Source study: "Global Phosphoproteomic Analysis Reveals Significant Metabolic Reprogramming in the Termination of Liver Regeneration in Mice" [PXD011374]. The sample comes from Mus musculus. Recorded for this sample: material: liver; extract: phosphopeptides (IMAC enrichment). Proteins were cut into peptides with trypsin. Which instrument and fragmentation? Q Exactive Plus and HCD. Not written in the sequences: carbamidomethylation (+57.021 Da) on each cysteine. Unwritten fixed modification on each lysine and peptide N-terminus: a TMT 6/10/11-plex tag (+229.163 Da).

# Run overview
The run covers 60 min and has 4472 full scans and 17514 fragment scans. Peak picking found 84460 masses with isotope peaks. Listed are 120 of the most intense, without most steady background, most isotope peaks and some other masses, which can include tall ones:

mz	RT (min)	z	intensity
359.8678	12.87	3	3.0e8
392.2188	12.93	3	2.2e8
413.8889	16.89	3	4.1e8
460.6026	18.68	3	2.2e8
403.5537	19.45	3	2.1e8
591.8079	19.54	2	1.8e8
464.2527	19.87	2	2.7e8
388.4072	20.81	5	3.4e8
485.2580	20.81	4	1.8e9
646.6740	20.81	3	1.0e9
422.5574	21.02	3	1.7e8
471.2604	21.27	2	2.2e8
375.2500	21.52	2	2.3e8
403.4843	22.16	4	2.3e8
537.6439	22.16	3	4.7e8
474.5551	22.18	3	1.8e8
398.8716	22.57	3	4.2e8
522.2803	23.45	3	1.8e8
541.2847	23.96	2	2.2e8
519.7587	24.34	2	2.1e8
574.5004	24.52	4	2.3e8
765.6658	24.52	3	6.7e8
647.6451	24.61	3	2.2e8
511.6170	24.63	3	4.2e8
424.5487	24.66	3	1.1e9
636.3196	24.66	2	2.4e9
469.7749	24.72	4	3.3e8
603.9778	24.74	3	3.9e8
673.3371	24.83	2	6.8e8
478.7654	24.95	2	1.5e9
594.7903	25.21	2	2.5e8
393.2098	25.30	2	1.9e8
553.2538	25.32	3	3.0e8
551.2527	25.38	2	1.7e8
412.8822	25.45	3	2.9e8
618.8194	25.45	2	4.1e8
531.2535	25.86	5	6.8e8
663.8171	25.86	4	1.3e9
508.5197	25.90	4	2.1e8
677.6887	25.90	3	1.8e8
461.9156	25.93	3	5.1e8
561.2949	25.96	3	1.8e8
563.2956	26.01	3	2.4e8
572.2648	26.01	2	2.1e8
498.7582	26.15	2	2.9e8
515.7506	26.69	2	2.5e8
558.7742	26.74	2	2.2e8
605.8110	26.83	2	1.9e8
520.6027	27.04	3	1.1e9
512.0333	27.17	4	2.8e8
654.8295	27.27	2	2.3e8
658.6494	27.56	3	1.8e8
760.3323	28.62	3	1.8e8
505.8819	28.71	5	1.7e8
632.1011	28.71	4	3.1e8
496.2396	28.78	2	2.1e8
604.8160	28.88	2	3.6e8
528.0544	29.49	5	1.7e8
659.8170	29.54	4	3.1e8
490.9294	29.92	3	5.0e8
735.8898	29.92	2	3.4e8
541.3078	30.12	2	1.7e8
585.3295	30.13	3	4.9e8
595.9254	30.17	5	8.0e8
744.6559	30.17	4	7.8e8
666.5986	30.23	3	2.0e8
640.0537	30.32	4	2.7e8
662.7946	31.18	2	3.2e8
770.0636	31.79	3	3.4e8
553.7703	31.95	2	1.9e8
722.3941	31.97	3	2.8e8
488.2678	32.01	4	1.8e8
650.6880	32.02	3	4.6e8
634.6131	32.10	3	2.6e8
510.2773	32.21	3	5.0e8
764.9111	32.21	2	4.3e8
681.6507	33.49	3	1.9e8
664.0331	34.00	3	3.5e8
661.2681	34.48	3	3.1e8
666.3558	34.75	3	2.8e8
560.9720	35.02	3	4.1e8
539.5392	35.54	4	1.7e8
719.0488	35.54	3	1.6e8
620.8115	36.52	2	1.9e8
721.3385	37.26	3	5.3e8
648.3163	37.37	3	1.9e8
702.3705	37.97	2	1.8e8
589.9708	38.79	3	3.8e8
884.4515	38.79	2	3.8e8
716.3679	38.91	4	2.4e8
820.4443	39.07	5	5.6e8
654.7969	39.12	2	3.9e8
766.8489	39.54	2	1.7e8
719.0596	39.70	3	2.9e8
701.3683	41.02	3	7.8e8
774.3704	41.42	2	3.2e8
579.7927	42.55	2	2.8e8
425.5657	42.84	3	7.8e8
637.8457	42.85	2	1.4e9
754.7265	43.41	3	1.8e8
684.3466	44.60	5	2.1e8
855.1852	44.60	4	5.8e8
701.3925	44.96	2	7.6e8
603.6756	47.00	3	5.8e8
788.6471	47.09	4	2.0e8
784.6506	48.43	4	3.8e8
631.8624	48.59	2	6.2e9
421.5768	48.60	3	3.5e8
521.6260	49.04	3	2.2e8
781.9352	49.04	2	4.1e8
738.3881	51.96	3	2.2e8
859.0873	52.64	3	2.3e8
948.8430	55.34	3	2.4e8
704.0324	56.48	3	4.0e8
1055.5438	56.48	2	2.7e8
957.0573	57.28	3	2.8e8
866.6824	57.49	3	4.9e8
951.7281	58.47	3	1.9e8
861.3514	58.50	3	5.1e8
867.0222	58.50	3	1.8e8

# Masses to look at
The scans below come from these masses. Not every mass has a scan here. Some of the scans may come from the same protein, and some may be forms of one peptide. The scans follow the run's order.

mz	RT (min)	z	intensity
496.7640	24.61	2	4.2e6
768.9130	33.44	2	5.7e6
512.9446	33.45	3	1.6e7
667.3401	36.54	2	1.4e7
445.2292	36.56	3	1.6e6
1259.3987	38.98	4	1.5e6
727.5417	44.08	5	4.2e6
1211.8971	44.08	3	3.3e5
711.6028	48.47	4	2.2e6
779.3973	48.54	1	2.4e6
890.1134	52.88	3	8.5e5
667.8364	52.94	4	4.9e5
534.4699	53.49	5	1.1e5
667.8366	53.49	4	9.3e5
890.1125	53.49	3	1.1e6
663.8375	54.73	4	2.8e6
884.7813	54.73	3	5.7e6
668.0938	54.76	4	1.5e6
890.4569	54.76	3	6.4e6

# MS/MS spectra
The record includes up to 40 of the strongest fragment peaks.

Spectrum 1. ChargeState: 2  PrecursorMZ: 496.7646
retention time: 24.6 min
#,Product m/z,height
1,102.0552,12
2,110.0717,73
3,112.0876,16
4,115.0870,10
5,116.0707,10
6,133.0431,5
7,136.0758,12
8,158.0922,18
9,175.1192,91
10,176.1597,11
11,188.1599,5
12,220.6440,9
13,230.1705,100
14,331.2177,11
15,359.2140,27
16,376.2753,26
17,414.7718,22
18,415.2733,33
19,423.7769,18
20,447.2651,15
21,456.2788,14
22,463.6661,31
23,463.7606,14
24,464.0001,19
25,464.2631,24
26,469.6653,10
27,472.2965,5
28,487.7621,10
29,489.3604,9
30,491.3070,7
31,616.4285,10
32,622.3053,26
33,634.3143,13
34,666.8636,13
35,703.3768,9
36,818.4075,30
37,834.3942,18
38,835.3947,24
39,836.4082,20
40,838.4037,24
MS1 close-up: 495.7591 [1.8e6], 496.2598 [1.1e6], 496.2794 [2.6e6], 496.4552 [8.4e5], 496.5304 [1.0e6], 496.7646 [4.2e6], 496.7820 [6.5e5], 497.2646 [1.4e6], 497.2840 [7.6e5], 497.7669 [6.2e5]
ID: EIGSSDR
Reliability: fairly confident, 90%
From: Polyribonucleotide nucleotidyltransferase 1, mitochondrial (Pnpt1, Q8K1R3)
Labelled peaks:
102.0552 → imm E
112.0876 → imm R-NH3
158.0922 → y1-NH3
175.1192 → y1
230.1705 → intact tag
331.2177 → a1
359.2140 → b1
472.2965 → b2
487.7621 → precursor-H2O²⁺
634.3143 → y6
703.3768 → b5
818.4075 → b6

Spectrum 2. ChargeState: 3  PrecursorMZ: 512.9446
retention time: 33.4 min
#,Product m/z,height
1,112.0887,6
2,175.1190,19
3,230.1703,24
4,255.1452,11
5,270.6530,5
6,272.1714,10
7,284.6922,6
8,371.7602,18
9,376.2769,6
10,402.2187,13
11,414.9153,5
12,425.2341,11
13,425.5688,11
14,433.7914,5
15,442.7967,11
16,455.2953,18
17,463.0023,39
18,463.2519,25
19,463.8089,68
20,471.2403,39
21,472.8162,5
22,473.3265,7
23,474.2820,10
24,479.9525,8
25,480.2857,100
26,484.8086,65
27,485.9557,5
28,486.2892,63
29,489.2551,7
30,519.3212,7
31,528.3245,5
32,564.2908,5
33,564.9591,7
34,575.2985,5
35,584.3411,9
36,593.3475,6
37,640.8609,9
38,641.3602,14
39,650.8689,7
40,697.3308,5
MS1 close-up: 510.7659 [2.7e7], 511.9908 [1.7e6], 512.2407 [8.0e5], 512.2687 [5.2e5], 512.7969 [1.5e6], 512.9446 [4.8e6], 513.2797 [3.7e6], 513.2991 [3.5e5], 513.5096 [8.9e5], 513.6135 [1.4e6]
ID: GDS[+79.9663]PELKPR
Reliability: confident, 99%
From: Disabled homolog 2-interacting protein (Dab2ip, Q3UHC7)
Labelled peaks:
175.1190 → y1
230.1703 → intact tag
255.1452 → y2-NH3
272.1714 → y2
371.7602 → y4²⁺
402.2187 → b2
471.2403 → b3-H3PO4
480.2857 → precursor-H3PO4³⁺
484.8086 → y6²⁺
519.3212 → y7-H3PO4²⁺
584.3411 → b7-H3PO4²⁺
697.3308 → b5-H3PO4

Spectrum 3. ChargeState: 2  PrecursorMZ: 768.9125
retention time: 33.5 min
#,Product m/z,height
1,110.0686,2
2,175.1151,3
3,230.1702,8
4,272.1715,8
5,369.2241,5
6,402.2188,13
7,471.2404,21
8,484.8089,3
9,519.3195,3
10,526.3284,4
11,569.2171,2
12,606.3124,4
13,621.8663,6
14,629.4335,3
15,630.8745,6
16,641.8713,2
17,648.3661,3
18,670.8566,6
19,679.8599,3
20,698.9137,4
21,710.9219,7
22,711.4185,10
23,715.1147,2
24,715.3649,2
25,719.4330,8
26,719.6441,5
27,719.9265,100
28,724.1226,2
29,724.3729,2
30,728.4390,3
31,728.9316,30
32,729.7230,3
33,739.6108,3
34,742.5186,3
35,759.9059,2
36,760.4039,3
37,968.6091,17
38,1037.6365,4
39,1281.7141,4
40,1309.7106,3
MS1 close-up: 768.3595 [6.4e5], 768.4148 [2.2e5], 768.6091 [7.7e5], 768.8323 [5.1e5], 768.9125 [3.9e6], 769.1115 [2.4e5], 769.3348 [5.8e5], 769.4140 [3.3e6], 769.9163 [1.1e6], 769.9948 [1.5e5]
Same neutral mass as scan 2, in a different charge state and at about the same time. Shared peaks include that scan's b2, y2 and y6²⁺.
ID: GDS[+79.9663]PELKPR
Reliability: confident, 99%
From: Disabled homolog 2-interacting protein (Dab2ip, Q3UHC7)
Labelled peaks:
230.1702 → intact tag
272.1715 → y2
402.2188 → b2
471.2404 → b3-H3PO4
484.8089 → y6²⁺
519.3195 → y7-H3PO4²⁺
569.2171 → b3
629.4335 → y3
719.9265 → precursor-H3PO4²⁺
742.5186 → y4
759.9059 → precursor-H2O²⁺
760.4039 → precursor-NH3²⁺
968.6091 → y6
1037.6365 → y7-H3PO4

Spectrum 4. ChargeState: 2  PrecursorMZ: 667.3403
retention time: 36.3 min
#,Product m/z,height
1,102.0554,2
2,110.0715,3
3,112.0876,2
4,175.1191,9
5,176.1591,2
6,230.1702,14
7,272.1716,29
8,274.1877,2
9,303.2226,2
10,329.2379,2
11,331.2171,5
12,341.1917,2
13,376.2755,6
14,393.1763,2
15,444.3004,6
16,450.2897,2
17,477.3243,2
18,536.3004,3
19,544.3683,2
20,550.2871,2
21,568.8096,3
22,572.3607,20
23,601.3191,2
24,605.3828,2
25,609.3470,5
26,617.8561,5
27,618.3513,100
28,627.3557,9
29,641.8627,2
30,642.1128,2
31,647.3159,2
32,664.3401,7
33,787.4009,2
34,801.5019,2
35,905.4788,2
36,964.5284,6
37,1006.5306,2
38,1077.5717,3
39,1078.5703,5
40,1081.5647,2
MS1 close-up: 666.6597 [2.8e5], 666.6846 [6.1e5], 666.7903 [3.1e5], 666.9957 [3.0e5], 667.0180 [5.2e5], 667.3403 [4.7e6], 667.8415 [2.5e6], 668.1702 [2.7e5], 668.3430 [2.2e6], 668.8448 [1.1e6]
ID: TLQPPES[+79.9663]PR
Reliability: confident, 99%
From: Pleckstrin homology-like domain family B member 1 (Phldb1, Q6PDH0)
Labelled peaks:
102.0554 → imm E
112.0876 → imm R-NH3
175.1191 → y1
230.1702 → intact tag
272.1716 → y2
303.2226 → a1
331.2171 → b1
341.1917 → y3-H3PO4
444.3004 → b2
544.3683 → a3
572.3607 → b3
618.3513 → precursor-H3PO4²⁺
664.3401 → y6-H3PO4
905.4788 → y8-H3PO4
964.5284 → b7-H3PO4

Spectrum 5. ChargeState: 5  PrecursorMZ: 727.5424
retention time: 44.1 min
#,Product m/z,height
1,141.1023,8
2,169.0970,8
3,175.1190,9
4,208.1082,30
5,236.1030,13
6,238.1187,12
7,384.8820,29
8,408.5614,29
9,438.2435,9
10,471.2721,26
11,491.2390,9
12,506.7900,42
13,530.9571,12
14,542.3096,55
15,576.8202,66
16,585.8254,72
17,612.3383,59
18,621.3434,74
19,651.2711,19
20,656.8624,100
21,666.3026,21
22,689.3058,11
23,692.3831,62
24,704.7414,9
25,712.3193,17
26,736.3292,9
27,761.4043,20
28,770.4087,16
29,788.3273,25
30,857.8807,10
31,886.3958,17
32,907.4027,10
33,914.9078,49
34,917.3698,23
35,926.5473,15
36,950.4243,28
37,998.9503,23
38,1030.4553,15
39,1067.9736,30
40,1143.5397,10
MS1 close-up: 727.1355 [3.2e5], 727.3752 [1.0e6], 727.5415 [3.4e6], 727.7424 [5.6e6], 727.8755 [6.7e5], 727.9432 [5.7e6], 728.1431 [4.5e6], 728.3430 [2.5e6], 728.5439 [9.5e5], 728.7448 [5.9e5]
ID: RPAASSAAAASAAASS[+79.9663]PAGGGGEAQELLEHCGVCR
Reliability: fairly confident, 90%
Next best: RPAASSAAAASAAAS[+79.9663]SPAGGGGEAQELLEHCGVCR (doubtful, 5%)
The peaks do not settle the modification site.
From: Transcription intermediary factor 1-beta (Trim28, Q62318)
Labelled peaks (top candidate):
141.1023 → internal PA-CO
169.0970 → internal PA
175.1190 → y1
471.2721 → b8²⁺
491.2390 → y4
506.7900 → b9²⁺
542.3096 → b10²⁺
576.8202 → b11-H2O²⁺
585.8254 → b11²⁺
612.3383 → b12-H2O²⁺
621.3434 → b12²⁺
651.2711 → y5
656.8624 → b13²⁺
666.3026 → y19³⁺
692.3831 → b14²⁺
770.4087 → b16-H3PO4²⁺
788.3273 → y6
857.8807 → y15²⁺
886.3958 → y16²⁺
914.9078 → y17²⁺
917.3698 → y7
950.4243 → y18²⁺
998.9503 → y19²⁺
1030.4553 → y8
1143.5397 → y9

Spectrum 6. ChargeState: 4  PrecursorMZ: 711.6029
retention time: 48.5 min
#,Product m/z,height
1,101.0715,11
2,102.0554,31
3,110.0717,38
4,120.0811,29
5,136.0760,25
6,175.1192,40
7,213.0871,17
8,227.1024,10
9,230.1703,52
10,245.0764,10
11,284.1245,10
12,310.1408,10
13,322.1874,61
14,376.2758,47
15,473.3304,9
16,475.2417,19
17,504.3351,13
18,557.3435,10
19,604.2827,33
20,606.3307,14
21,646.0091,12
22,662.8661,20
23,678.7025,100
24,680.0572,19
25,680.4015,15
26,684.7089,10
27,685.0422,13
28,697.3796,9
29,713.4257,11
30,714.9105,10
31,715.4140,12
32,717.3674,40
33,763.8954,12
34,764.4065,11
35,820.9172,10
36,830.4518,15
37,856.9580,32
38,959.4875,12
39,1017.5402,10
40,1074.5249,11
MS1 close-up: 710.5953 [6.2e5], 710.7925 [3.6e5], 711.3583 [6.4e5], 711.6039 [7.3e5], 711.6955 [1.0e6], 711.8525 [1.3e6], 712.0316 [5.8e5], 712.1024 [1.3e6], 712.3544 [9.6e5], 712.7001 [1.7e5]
ID: KNS[+79.9663]ITEISDNEDELLEYHR
Reliability: leaning, 80%
Next best: KNSIT[+79.9663]EISDNEDELLEYHR (doubtful, 20%)
The peaks do not settle the modification site.
From: Pleckstrin homology-like domain family B member 1 (Phldb1, Q6PDH0)
Labelled peaks (top candidate):
102.0554 → imm E
110.0717 → imm H
136.0760 → imm Y
175.1192 → y1
230.1703 → intact tag
475.2417 → y3
604.2827 → y4
606.3307 → b6²⁺
662.8661 → b7²⁺
697.3796 → b8-H2O²⁺
714.9105 → b9-H3PO4²⁺
715.4140 → b9-H3PO4²⁺ isotope
717.3674 → y5
763.8954 → b9²⁺
820.9172 → b10²⁺
830.4518 → y6
959.4875 → y7
1074.5249 → y8

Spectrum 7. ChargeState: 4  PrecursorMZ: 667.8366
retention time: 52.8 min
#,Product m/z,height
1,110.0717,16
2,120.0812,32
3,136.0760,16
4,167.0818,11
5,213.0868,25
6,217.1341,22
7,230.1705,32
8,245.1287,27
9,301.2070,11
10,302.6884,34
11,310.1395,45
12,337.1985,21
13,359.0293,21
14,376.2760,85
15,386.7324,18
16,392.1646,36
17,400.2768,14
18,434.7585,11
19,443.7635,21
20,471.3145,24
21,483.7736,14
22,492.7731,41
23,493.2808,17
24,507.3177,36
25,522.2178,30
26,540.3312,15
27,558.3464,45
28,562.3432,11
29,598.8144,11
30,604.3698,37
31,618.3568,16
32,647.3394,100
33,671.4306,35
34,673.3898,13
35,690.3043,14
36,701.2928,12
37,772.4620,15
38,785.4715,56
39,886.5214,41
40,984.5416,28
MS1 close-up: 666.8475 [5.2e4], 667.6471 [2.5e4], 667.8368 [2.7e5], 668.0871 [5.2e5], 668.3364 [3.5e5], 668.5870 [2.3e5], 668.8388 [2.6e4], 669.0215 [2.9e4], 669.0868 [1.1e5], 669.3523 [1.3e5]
ID: AVASLNTPFM[+15.9949]PPDPDVS[+79.9663]PMK
Reliability: confident, 99%
From: Bifunctional epoxide hydrolase 2 (Ephx2, P34914)
Labelled peaks:
120.0812 → imm F
213.0868 → internal PD
217.1341 → internal PF-CO
230.1705 → intact tag
245.1287 → internal PF
301.2070 → b1
302.6884 → y3²⁺
310.1395 → internal PPD
337.1985 → y4-H3PO4²⁺
376.2760 → y1
386.7324 → y5-H3PO4²⁺
392.1646 → internal PFM[+15.9949]
400.2768 → b2
471.3145 → b3
492.7731 → y7-H3PO4²⁺
507.3177 → y2
522.2178 → internal PPDPD
540.3312 → b4-H2O
558.3464 → b4
598.8144 → y9-H3PO4²⁺
604.3698 → y3
647.3394 → y10-H3PO4²⁺
671.4306 → b5
673.3898 → y4-H3PO4
701.2928 → internal PFM[+15.9949]PPD
772.4620 → y5-H3PO4
785.4715 → b6
886.5214 → b7
984.5416 → y7-H3PO4

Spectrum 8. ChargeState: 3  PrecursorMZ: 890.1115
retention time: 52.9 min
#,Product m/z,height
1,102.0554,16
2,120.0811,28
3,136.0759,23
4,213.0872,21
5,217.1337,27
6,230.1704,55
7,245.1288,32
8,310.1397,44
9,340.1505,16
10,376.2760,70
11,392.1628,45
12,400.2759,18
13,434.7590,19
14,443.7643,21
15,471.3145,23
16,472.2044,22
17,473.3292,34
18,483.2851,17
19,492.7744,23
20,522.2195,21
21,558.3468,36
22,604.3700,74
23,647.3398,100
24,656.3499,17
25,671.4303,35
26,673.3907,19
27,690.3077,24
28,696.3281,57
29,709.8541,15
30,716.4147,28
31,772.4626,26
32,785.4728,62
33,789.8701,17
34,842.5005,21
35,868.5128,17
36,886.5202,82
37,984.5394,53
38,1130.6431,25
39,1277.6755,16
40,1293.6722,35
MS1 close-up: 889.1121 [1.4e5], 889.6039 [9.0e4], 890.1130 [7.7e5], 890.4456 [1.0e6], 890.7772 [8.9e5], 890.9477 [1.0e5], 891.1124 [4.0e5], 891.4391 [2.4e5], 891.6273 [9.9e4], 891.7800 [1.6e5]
Same neutral mass as scan 7, in a different charge state and at about the same time. Shared peaks include that scan's b2, b3, b4, b5, b6, b7, y1 and y3.
ID: AVASLNTPFM[+15.9949]PPDPDVS[+79.9663]PMK
Reliability: confident, 99%
From: Bifunctional epoxide hydrolase 2 (Ephx2, P34914)
Labelled peaks:
120.0811 → imm F
213.0872 → internal PD
217.1337 → internal PF-CO
230.1704 → intact tag
245.1288 → internal PF
310.1397 → internal PPD
376.2760 → y1
392.1628 → internal PFM[+15.9949]
400.2759 → b2
471.3145 → b3
492.7744 → y7-H3PO4²⁺
522.2195 → internal PPDPD
558.3468 → b4
604.3700 → y3
647.3398 → y10-H3PO4²⁺
671.4303 → b5
673.3907 → y4-H3PO4
696.3281 → y10²⁺
772.4626 → y5-H3PO4
785.4728 → b6
868.5128 → b7-H2O
886.5202 → b7
984.5394 → y7-H3PO4
1130.6431 → b9
1277.6755 → b10
1293.6722 → y10-H3PO4

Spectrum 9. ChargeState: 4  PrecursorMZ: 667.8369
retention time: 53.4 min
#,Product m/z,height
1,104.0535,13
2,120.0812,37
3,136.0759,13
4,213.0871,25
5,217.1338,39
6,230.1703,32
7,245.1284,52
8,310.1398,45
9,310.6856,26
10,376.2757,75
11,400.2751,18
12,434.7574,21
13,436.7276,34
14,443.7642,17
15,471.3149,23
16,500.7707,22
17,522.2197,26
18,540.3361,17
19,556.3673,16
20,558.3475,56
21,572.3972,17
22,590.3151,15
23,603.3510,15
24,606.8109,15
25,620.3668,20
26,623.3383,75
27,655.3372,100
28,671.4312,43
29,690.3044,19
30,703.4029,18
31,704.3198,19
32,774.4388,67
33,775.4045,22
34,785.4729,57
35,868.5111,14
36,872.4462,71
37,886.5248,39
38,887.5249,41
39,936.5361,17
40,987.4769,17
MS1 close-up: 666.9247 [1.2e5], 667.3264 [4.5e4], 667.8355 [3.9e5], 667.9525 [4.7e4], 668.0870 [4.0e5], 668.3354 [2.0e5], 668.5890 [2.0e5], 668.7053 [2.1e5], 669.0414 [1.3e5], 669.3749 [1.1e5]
Same precursor as scan 7. A modification may sit on another residue here, which would move the fragments between the two sites. Shared peaks include that scan's b2, b3, b4, b5, b6, b7 and y1.
ID: AVASLNTPFMPPDPDVS[+79.9663]PM[+15.9949]K
Reliability: confident, 99%
From: Bifunctional epoxide hydrolase 2 (Ephx2, P34914)
Labelled peaks:
104.0535 → imm M
120.0812 → imm F
213.0871 → internal PD
217.1338 → internal PF-CO
230.1703 → intact tag
245.1284 → internal PF
310.1398 → internal PPD
310.6856 → y3²⁺
376.2757 → y1
400.2751 → b2
471.3149 → b3
500.7707 → y7-H3PO4²⁺
522.2197 → internal PPDPD
540.3361 → b4-H2O
556.3673 → y3-CH4SO
558.3475 → b4
606.8109 → y9-H3PO4²⁺
620.3668 → y3
655.3372 → y10-H3PO4²⁺
671.4312 → b5
704.3198 → y10²⁺
785.4729 → b6
868.5111 → b7-H2O
886.5248 → b7
887.5249 → b7 isotope

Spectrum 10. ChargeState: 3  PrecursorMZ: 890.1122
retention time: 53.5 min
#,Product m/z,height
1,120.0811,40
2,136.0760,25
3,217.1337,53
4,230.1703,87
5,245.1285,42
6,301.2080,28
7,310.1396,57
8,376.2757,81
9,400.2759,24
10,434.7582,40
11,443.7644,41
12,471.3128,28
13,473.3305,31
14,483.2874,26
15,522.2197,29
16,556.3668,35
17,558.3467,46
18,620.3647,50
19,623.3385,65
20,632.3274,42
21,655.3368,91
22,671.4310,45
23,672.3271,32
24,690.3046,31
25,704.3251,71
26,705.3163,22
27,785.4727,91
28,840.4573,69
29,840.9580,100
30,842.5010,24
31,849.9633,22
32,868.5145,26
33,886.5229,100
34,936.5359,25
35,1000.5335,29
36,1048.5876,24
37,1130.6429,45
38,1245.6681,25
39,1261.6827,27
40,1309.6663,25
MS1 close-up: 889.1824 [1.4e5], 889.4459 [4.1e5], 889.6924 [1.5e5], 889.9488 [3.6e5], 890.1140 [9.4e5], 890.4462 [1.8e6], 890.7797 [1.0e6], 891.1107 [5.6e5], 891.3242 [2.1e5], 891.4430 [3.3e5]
The same precursor as scan 8. A modification may sit on another residue here, which would move the fragments between the two sites. Shared peaks include scan 8's b2, b3, b4, b5, b6, b7, b9 and y1.
ID: AVASLNTPFMPPDPDVS[+79.9663]PM[+15.9949]K
Reliability: confident, 99%
From: Bifunctional epoxide hydrolase 2 (Ephx2, P34914)
Labelled peaks:
120.0811 → imm F
217.1337 → internal PF-CO
230.1703 → intact tag
245.1285 → internal PF
301.2080 → b1
310.1396 → internal PPD
376.2757 → y1
400.2759 → b2
471.3128 → b3
522.2197 → internal PPDPD
556.3668 → y3-CH4SO
558.3467 → b4
620.3647 → y3
655.3368 → y10-H3PO4²⁺
671.4310 → b5
672.3271 → y10-CH4SO²⁺
704.3251 → y10²⁺
785.4727 → b6
868.5145 → b7-H2O
886.5229 → b7
1000.5335 → y7-H3PO4
1130.6429 → b9
1261.6827 → b10
1309.6663 → y10-H3PO4

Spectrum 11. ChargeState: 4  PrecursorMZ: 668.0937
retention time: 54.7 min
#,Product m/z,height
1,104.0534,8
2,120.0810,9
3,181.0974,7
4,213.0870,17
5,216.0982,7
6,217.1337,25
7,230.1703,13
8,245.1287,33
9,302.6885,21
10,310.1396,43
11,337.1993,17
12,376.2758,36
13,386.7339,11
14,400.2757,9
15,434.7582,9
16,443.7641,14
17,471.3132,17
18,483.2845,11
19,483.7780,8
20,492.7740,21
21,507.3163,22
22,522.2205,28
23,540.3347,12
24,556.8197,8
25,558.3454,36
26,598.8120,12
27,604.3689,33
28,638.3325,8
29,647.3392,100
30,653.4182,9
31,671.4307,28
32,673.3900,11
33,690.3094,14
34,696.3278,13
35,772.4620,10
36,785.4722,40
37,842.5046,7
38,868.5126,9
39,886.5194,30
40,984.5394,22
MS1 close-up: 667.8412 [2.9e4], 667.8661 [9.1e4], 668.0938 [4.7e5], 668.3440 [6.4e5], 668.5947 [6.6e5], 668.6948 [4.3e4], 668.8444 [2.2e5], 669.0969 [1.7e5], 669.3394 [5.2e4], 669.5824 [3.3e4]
ID: AVASLNTPFM[+15.9949]PPDPDVS[+79.9663]PMK via the M+1 peak
Reliability: fairly confident, 90%
Next best: AVASLNTP[+15.9949]FMPPDPDVS[+79.9663]PMK via the M+1 peak (doubtful, 10%)
The peaks do not settle the modification site.
From: Bifunctional epoxide hydrolase 2 (Ephx2, P34914)
Labelled peaks (top candidate):
104.0534 → imm M
120.0810 → imm F
213.0870 → internal PD
216.0982 → internal NT
217.1337 → internal PF-CO
230.1703 → intact tag
245.1287 → internal PF
302.6885 → y3²⁺
310.1396 → internal PPD
337.1993 → y4-H3PO4²⁺
376.2758 → y1
386.7339 → y5-H3PO4²⁺
400.2757 → b2
471.3132 → b3
492.7740 → y7-H3PO4²⁺
507.3163 → y2
522.2205 → internal PPDPD
540.3347 → b4-H2O
558.3454 → b4
598.8120 → y9-H3PO4²⁺
604.3689 → y3
647.3392 → y10-H3PO4²⁺
653.4182 → b5-H2O
671.4307 → b5
673.3900 → y4-H3PO4
696.3278 → y10²⁺
772.4620 → y5-H3PO4
785.4722 → b6
868.5126 → b7-H2O
886.5194 → b7
984.5394 → y7-H3PO4

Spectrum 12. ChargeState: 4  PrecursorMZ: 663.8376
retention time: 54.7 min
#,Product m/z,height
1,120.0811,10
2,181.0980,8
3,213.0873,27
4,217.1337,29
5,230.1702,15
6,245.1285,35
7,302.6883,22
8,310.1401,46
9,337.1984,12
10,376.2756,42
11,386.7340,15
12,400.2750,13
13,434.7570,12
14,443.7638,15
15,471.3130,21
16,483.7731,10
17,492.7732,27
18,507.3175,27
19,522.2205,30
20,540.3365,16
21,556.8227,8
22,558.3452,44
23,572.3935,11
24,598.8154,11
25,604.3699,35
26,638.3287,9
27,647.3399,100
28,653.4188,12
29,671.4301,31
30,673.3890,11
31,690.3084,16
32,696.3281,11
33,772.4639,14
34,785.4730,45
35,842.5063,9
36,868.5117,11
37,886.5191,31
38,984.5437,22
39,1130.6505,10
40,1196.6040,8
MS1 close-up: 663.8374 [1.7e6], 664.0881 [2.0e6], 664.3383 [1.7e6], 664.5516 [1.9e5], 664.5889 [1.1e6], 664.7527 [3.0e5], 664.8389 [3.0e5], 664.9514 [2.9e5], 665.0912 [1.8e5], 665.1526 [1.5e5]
Compared with scan 8, this peptide measures about 15.99 Da lighter. The peaks in common include that scan's b4, b5, b6, b7, b9, y1, y3 and y10²⁺.
ID: AVASLNTPFMPPDPDVS[+79.9663]PMK
Reliability: confident, 99%
From: Bifunctional epoxide hydrolase 2 (Ephx2, P34914)
Labelled peaks:
120.0811 → imm F
213.0873 → internal PD
217.1337 → internal PF-CO
230.1702 → intact tag
245.1285 → internal PF
302.6883 → y3²⁺
310.1401 → internal PPD
337.1984 → y4-H3PO4²⁺
376.2756 → y1
386.7340 → y5-H3PO4²⁺
400.2750 → b2
471.3130 → b3
492.7732 → y7-H3PO4²⁺
507.3175 → y2
522.2205 → internal PPDPD
540.3365 → b4-H2O
558.3452 → b4
598.8154 → y9-H3PO4²⁺
604.3699 → y3
647.3399 → y10-H3PO4²⁺
653.4188 → b5-H2O
671.4301 → b5
673.3890 → y4-H3PO4
696.3281 → y10²⁺
772.4639 → y5-H3PO4
785.4730 → b6
868.5117 → b7-H2O
886.5191 → b7
984.5437 → y7-H3PO4
1130.6505 → b9

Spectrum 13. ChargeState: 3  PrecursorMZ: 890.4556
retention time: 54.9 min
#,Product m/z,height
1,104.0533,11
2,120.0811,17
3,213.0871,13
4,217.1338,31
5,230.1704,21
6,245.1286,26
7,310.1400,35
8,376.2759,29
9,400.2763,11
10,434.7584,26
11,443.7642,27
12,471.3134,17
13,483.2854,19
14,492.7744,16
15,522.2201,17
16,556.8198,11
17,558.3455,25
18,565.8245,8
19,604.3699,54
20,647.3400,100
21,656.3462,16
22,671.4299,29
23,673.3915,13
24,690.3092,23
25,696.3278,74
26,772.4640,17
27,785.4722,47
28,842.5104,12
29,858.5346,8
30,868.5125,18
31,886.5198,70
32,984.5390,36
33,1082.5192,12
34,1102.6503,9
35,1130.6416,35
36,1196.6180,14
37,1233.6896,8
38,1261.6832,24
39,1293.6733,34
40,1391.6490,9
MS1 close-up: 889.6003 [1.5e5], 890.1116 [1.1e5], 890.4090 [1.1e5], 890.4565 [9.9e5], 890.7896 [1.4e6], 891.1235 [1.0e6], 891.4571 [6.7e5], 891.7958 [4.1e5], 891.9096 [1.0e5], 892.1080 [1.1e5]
ID: AVASLNTPFM[+15.9949]PPDPDVS[+79.9663]PMK via the M+1 peak
Reliability: confident, 99%
From: Bifunctional epoxide hydrolase 2 (Ephx2, P34914)
Labelled peaks:
104.0533 → imm M
120.0811 → imm F
213.0871 → internal PD
217.1338 → internal PF-CO
230.1704 → intact tag
245.1286 → internal PF
310.1400 → internal PPD
376.2759 → y1
400.2763 → b2
471.3134 → b3
492.7744 → y7-H3PO4²⁺
522.2201 → internal PPDPD
558.3455 → b4
604.3699 → y3
647.3400 → y10-H3PO4²⁺
671.4299 → b5
673.3915 → y4-H3PO4
696.3278 → y10²⁺
772.4640 → y5-H3PO4
785.4722 → b6
868.5125 → b7-H2O
886.5198 → b7
984.5390 → y7-H3PO4
1082.5192 → y7
1102.6503 → a9
1130.6416 → b9
1196.6180 → y9-H3PO4
1293.6733 → y10-H3PO4
1391.6490 → y10

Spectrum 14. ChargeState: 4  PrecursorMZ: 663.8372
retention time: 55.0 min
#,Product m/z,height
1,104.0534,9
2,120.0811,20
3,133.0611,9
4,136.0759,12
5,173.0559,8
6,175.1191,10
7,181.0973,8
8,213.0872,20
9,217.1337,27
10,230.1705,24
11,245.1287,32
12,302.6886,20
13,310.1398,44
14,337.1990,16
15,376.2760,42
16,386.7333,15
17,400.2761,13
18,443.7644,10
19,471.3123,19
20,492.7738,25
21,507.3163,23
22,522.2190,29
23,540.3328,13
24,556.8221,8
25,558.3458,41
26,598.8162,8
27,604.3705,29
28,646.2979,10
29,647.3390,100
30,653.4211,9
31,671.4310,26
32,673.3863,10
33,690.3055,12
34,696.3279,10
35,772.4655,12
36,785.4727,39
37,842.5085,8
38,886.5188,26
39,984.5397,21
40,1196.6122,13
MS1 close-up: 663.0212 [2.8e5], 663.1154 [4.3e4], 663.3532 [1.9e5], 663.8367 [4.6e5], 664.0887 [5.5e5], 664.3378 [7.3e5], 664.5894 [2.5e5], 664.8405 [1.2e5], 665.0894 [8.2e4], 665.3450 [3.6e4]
Same precursor as scan 12 and at about the same time. Shared peaks include scan 12's b5, b6, b7, y1, y2, y3, y3²⁺ and y10²⁺.
ID: AVASLNTPFMPPDPDVS[+79.9663]PMK
Reliability: confident, 99%
From: Bifunctional epoxide hydrolase 2 (Ephx2, P34914)
Labelled peaks:
104.0534 → imm M
120.0811 → imm F
213.0872 → internal PD
217.1337 → internal PF-CO
230.1705 → intact tag
245.1287 → internal PF
302.6886 → y3²⁺
310.1398 → internal PPD
337.1990 → y4-H3PO4²⁺
376.2760 → y1
386.7333 → y5-H3PO4²⁺
400.2761 → b2
471.3123 → b3
492.7738 → y7-H3PO4²⁺
507.3163 → y2
522.2190 → internal PPDPD
540.3328 → b4-H2O
558.3458 → b4
598.8162 → y9-H3PO4²⁺
604.3705 → y3
647.3390 → y10-H3PO4²⁺
653.4211 → b5-H2O
671.4310 → b5
673.3863 → y4-H3PO4
696.3279 → y10²⁺
772.4655 → y5-H3PO4
785.4727 → b6
886.5188 → b7
984.5397 → y7-H3PO4
1196.6122 → y9-H3PO4

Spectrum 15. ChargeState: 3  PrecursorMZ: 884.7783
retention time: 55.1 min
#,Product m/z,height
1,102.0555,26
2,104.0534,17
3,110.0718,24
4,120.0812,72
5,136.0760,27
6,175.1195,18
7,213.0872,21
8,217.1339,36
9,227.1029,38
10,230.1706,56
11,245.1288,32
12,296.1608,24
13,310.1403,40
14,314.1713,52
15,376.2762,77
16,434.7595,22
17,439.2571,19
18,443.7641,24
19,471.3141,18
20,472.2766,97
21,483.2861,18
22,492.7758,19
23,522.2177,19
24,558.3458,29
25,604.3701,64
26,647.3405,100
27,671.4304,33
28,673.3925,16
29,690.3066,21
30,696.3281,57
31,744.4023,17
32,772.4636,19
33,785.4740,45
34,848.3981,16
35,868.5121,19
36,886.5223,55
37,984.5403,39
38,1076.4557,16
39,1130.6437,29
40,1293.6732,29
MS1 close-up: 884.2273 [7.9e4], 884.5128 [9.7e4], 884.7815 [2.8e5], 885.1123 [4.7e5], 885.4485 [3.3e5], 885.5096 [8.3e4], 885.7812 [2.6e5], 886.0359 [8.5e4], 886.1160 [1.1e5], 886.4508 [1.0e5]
The same neutral mass as scan 14, in a different charge state and at about the same time. The peaks in common include scan 14's b3, b4, b5, b6, b7, y1, y3 and y10²⁺.
ID: AVASLNTPFMPPDPDVS[+79.9663]PMK
Reliability: confident, 99%
From: Bifunctional epoxide hydrolase 2 (Ephx2, P34914)
Labelled peaks:
104.0534 → imm M
120.0812 → imm F
213.0872 → internal PD
217.1339 → internal PF-CO
230.1706 → intact tag
245.1288 → internal PF
310.1403 → internal PPD
376.2762 → y1
471.3141 → b3
492.7758 → y7-H3PO4²⁺
522.2177 → internal PPDPD
558.3458 → b4
604.3701 → y3
647.3405 → y10-H3PO4²⁺
671.4304 → b5
673.3925 → y4-H3PO4
696.3281 → y10²⁺
772.4636 → y5-H3PO4
785.4740 → b6
868.5121 → b7-H2O
886.5223 → b7
984.5403 → y7-H3PO4
1130.6437 → b9
1293.6732 → y10-H3PO4

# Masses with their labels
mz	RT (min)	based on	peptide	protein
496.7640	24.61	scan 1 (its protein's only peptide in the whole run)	EIGSSDR	Pnpt1 (rests on one peptide)
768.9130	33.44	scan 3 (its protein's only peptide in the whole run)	GDS[+79.9663]PELKPR	Dab2ip (rests on one peptide)
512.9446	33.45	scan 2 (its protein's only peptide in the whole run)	GDS[+79.9663]PELKPR	Dab2ip (rests on one peptide)
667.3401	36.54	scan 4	TLQPPES[+79.9663]PR	Phldb1
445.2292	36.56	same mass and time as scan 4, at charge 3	TLQPPES[+79.9663]PR	Phldb1
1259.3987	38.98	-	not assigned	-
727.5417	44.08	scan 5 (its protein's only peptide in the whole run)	RPAASSAAAASAAASS[+79.9663]PAGGGGEAQELLEHCGVCR (site uncertain)	Trim28 (rests on one peptide)
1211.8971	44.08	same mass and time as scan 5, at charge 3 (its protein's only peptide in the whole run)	RPAASSAAAASAAASS[+79.9663]PAGGGGEAQELLEHCGVCR (site uncertain)	Trim28 (rests on one peptide)
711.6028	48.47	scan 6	KNS[+79.9663]ITEISDNEDELLEYHR (site uncertain)	Phldb1
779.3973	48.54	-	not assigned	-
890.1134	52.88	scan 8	AVASLNTPFM[+15.9949]PPDPDVS[+79.9663]PMK	Ephx2
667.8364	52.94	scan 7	AVASLNTPFM[+15.9949]PPDPDVS[+79.9663]PMK	Ephx2
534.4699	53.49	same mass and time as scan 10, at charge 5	AVASLNTPFMPPDPDVS[+79.9663]PM[+15.9949]K	Ephx2
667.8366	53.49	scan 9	AVASLNTPFMPPDPDVS[+79.9663]PM[+15.9949]K	Ephx2
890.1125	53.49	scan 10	AVASLNTPFMPPDPDVS[+79.9663]PM[+15.9949]K	Ephx2
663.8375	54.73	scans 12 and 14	AVASLNTPFMPPDPDVS[+79.9663]PMK	Ephx2
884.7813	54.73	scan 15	AVASLNTPFMPPDPDVS[+79.9663]PMK	Ephx2
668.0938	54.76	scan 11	AVASLNTPFM[+15.9949]PPDPDVS[+79.9663]PMK via the M+1 peak (site uncertain)	Ephx2
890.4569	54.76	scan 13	AVASLNTPFM[+15.9949]PPDPDVS[+79.9663]PMK via the M+1 peak	Ephx2

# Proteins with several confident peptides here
- Scans 4 and 6: 2 peptides of Pleckstrin homology-like domain family B member 1 (Phldb1, Q6PDH0). These scans cover residues 439-447 and 578-596 of its 1371 residues.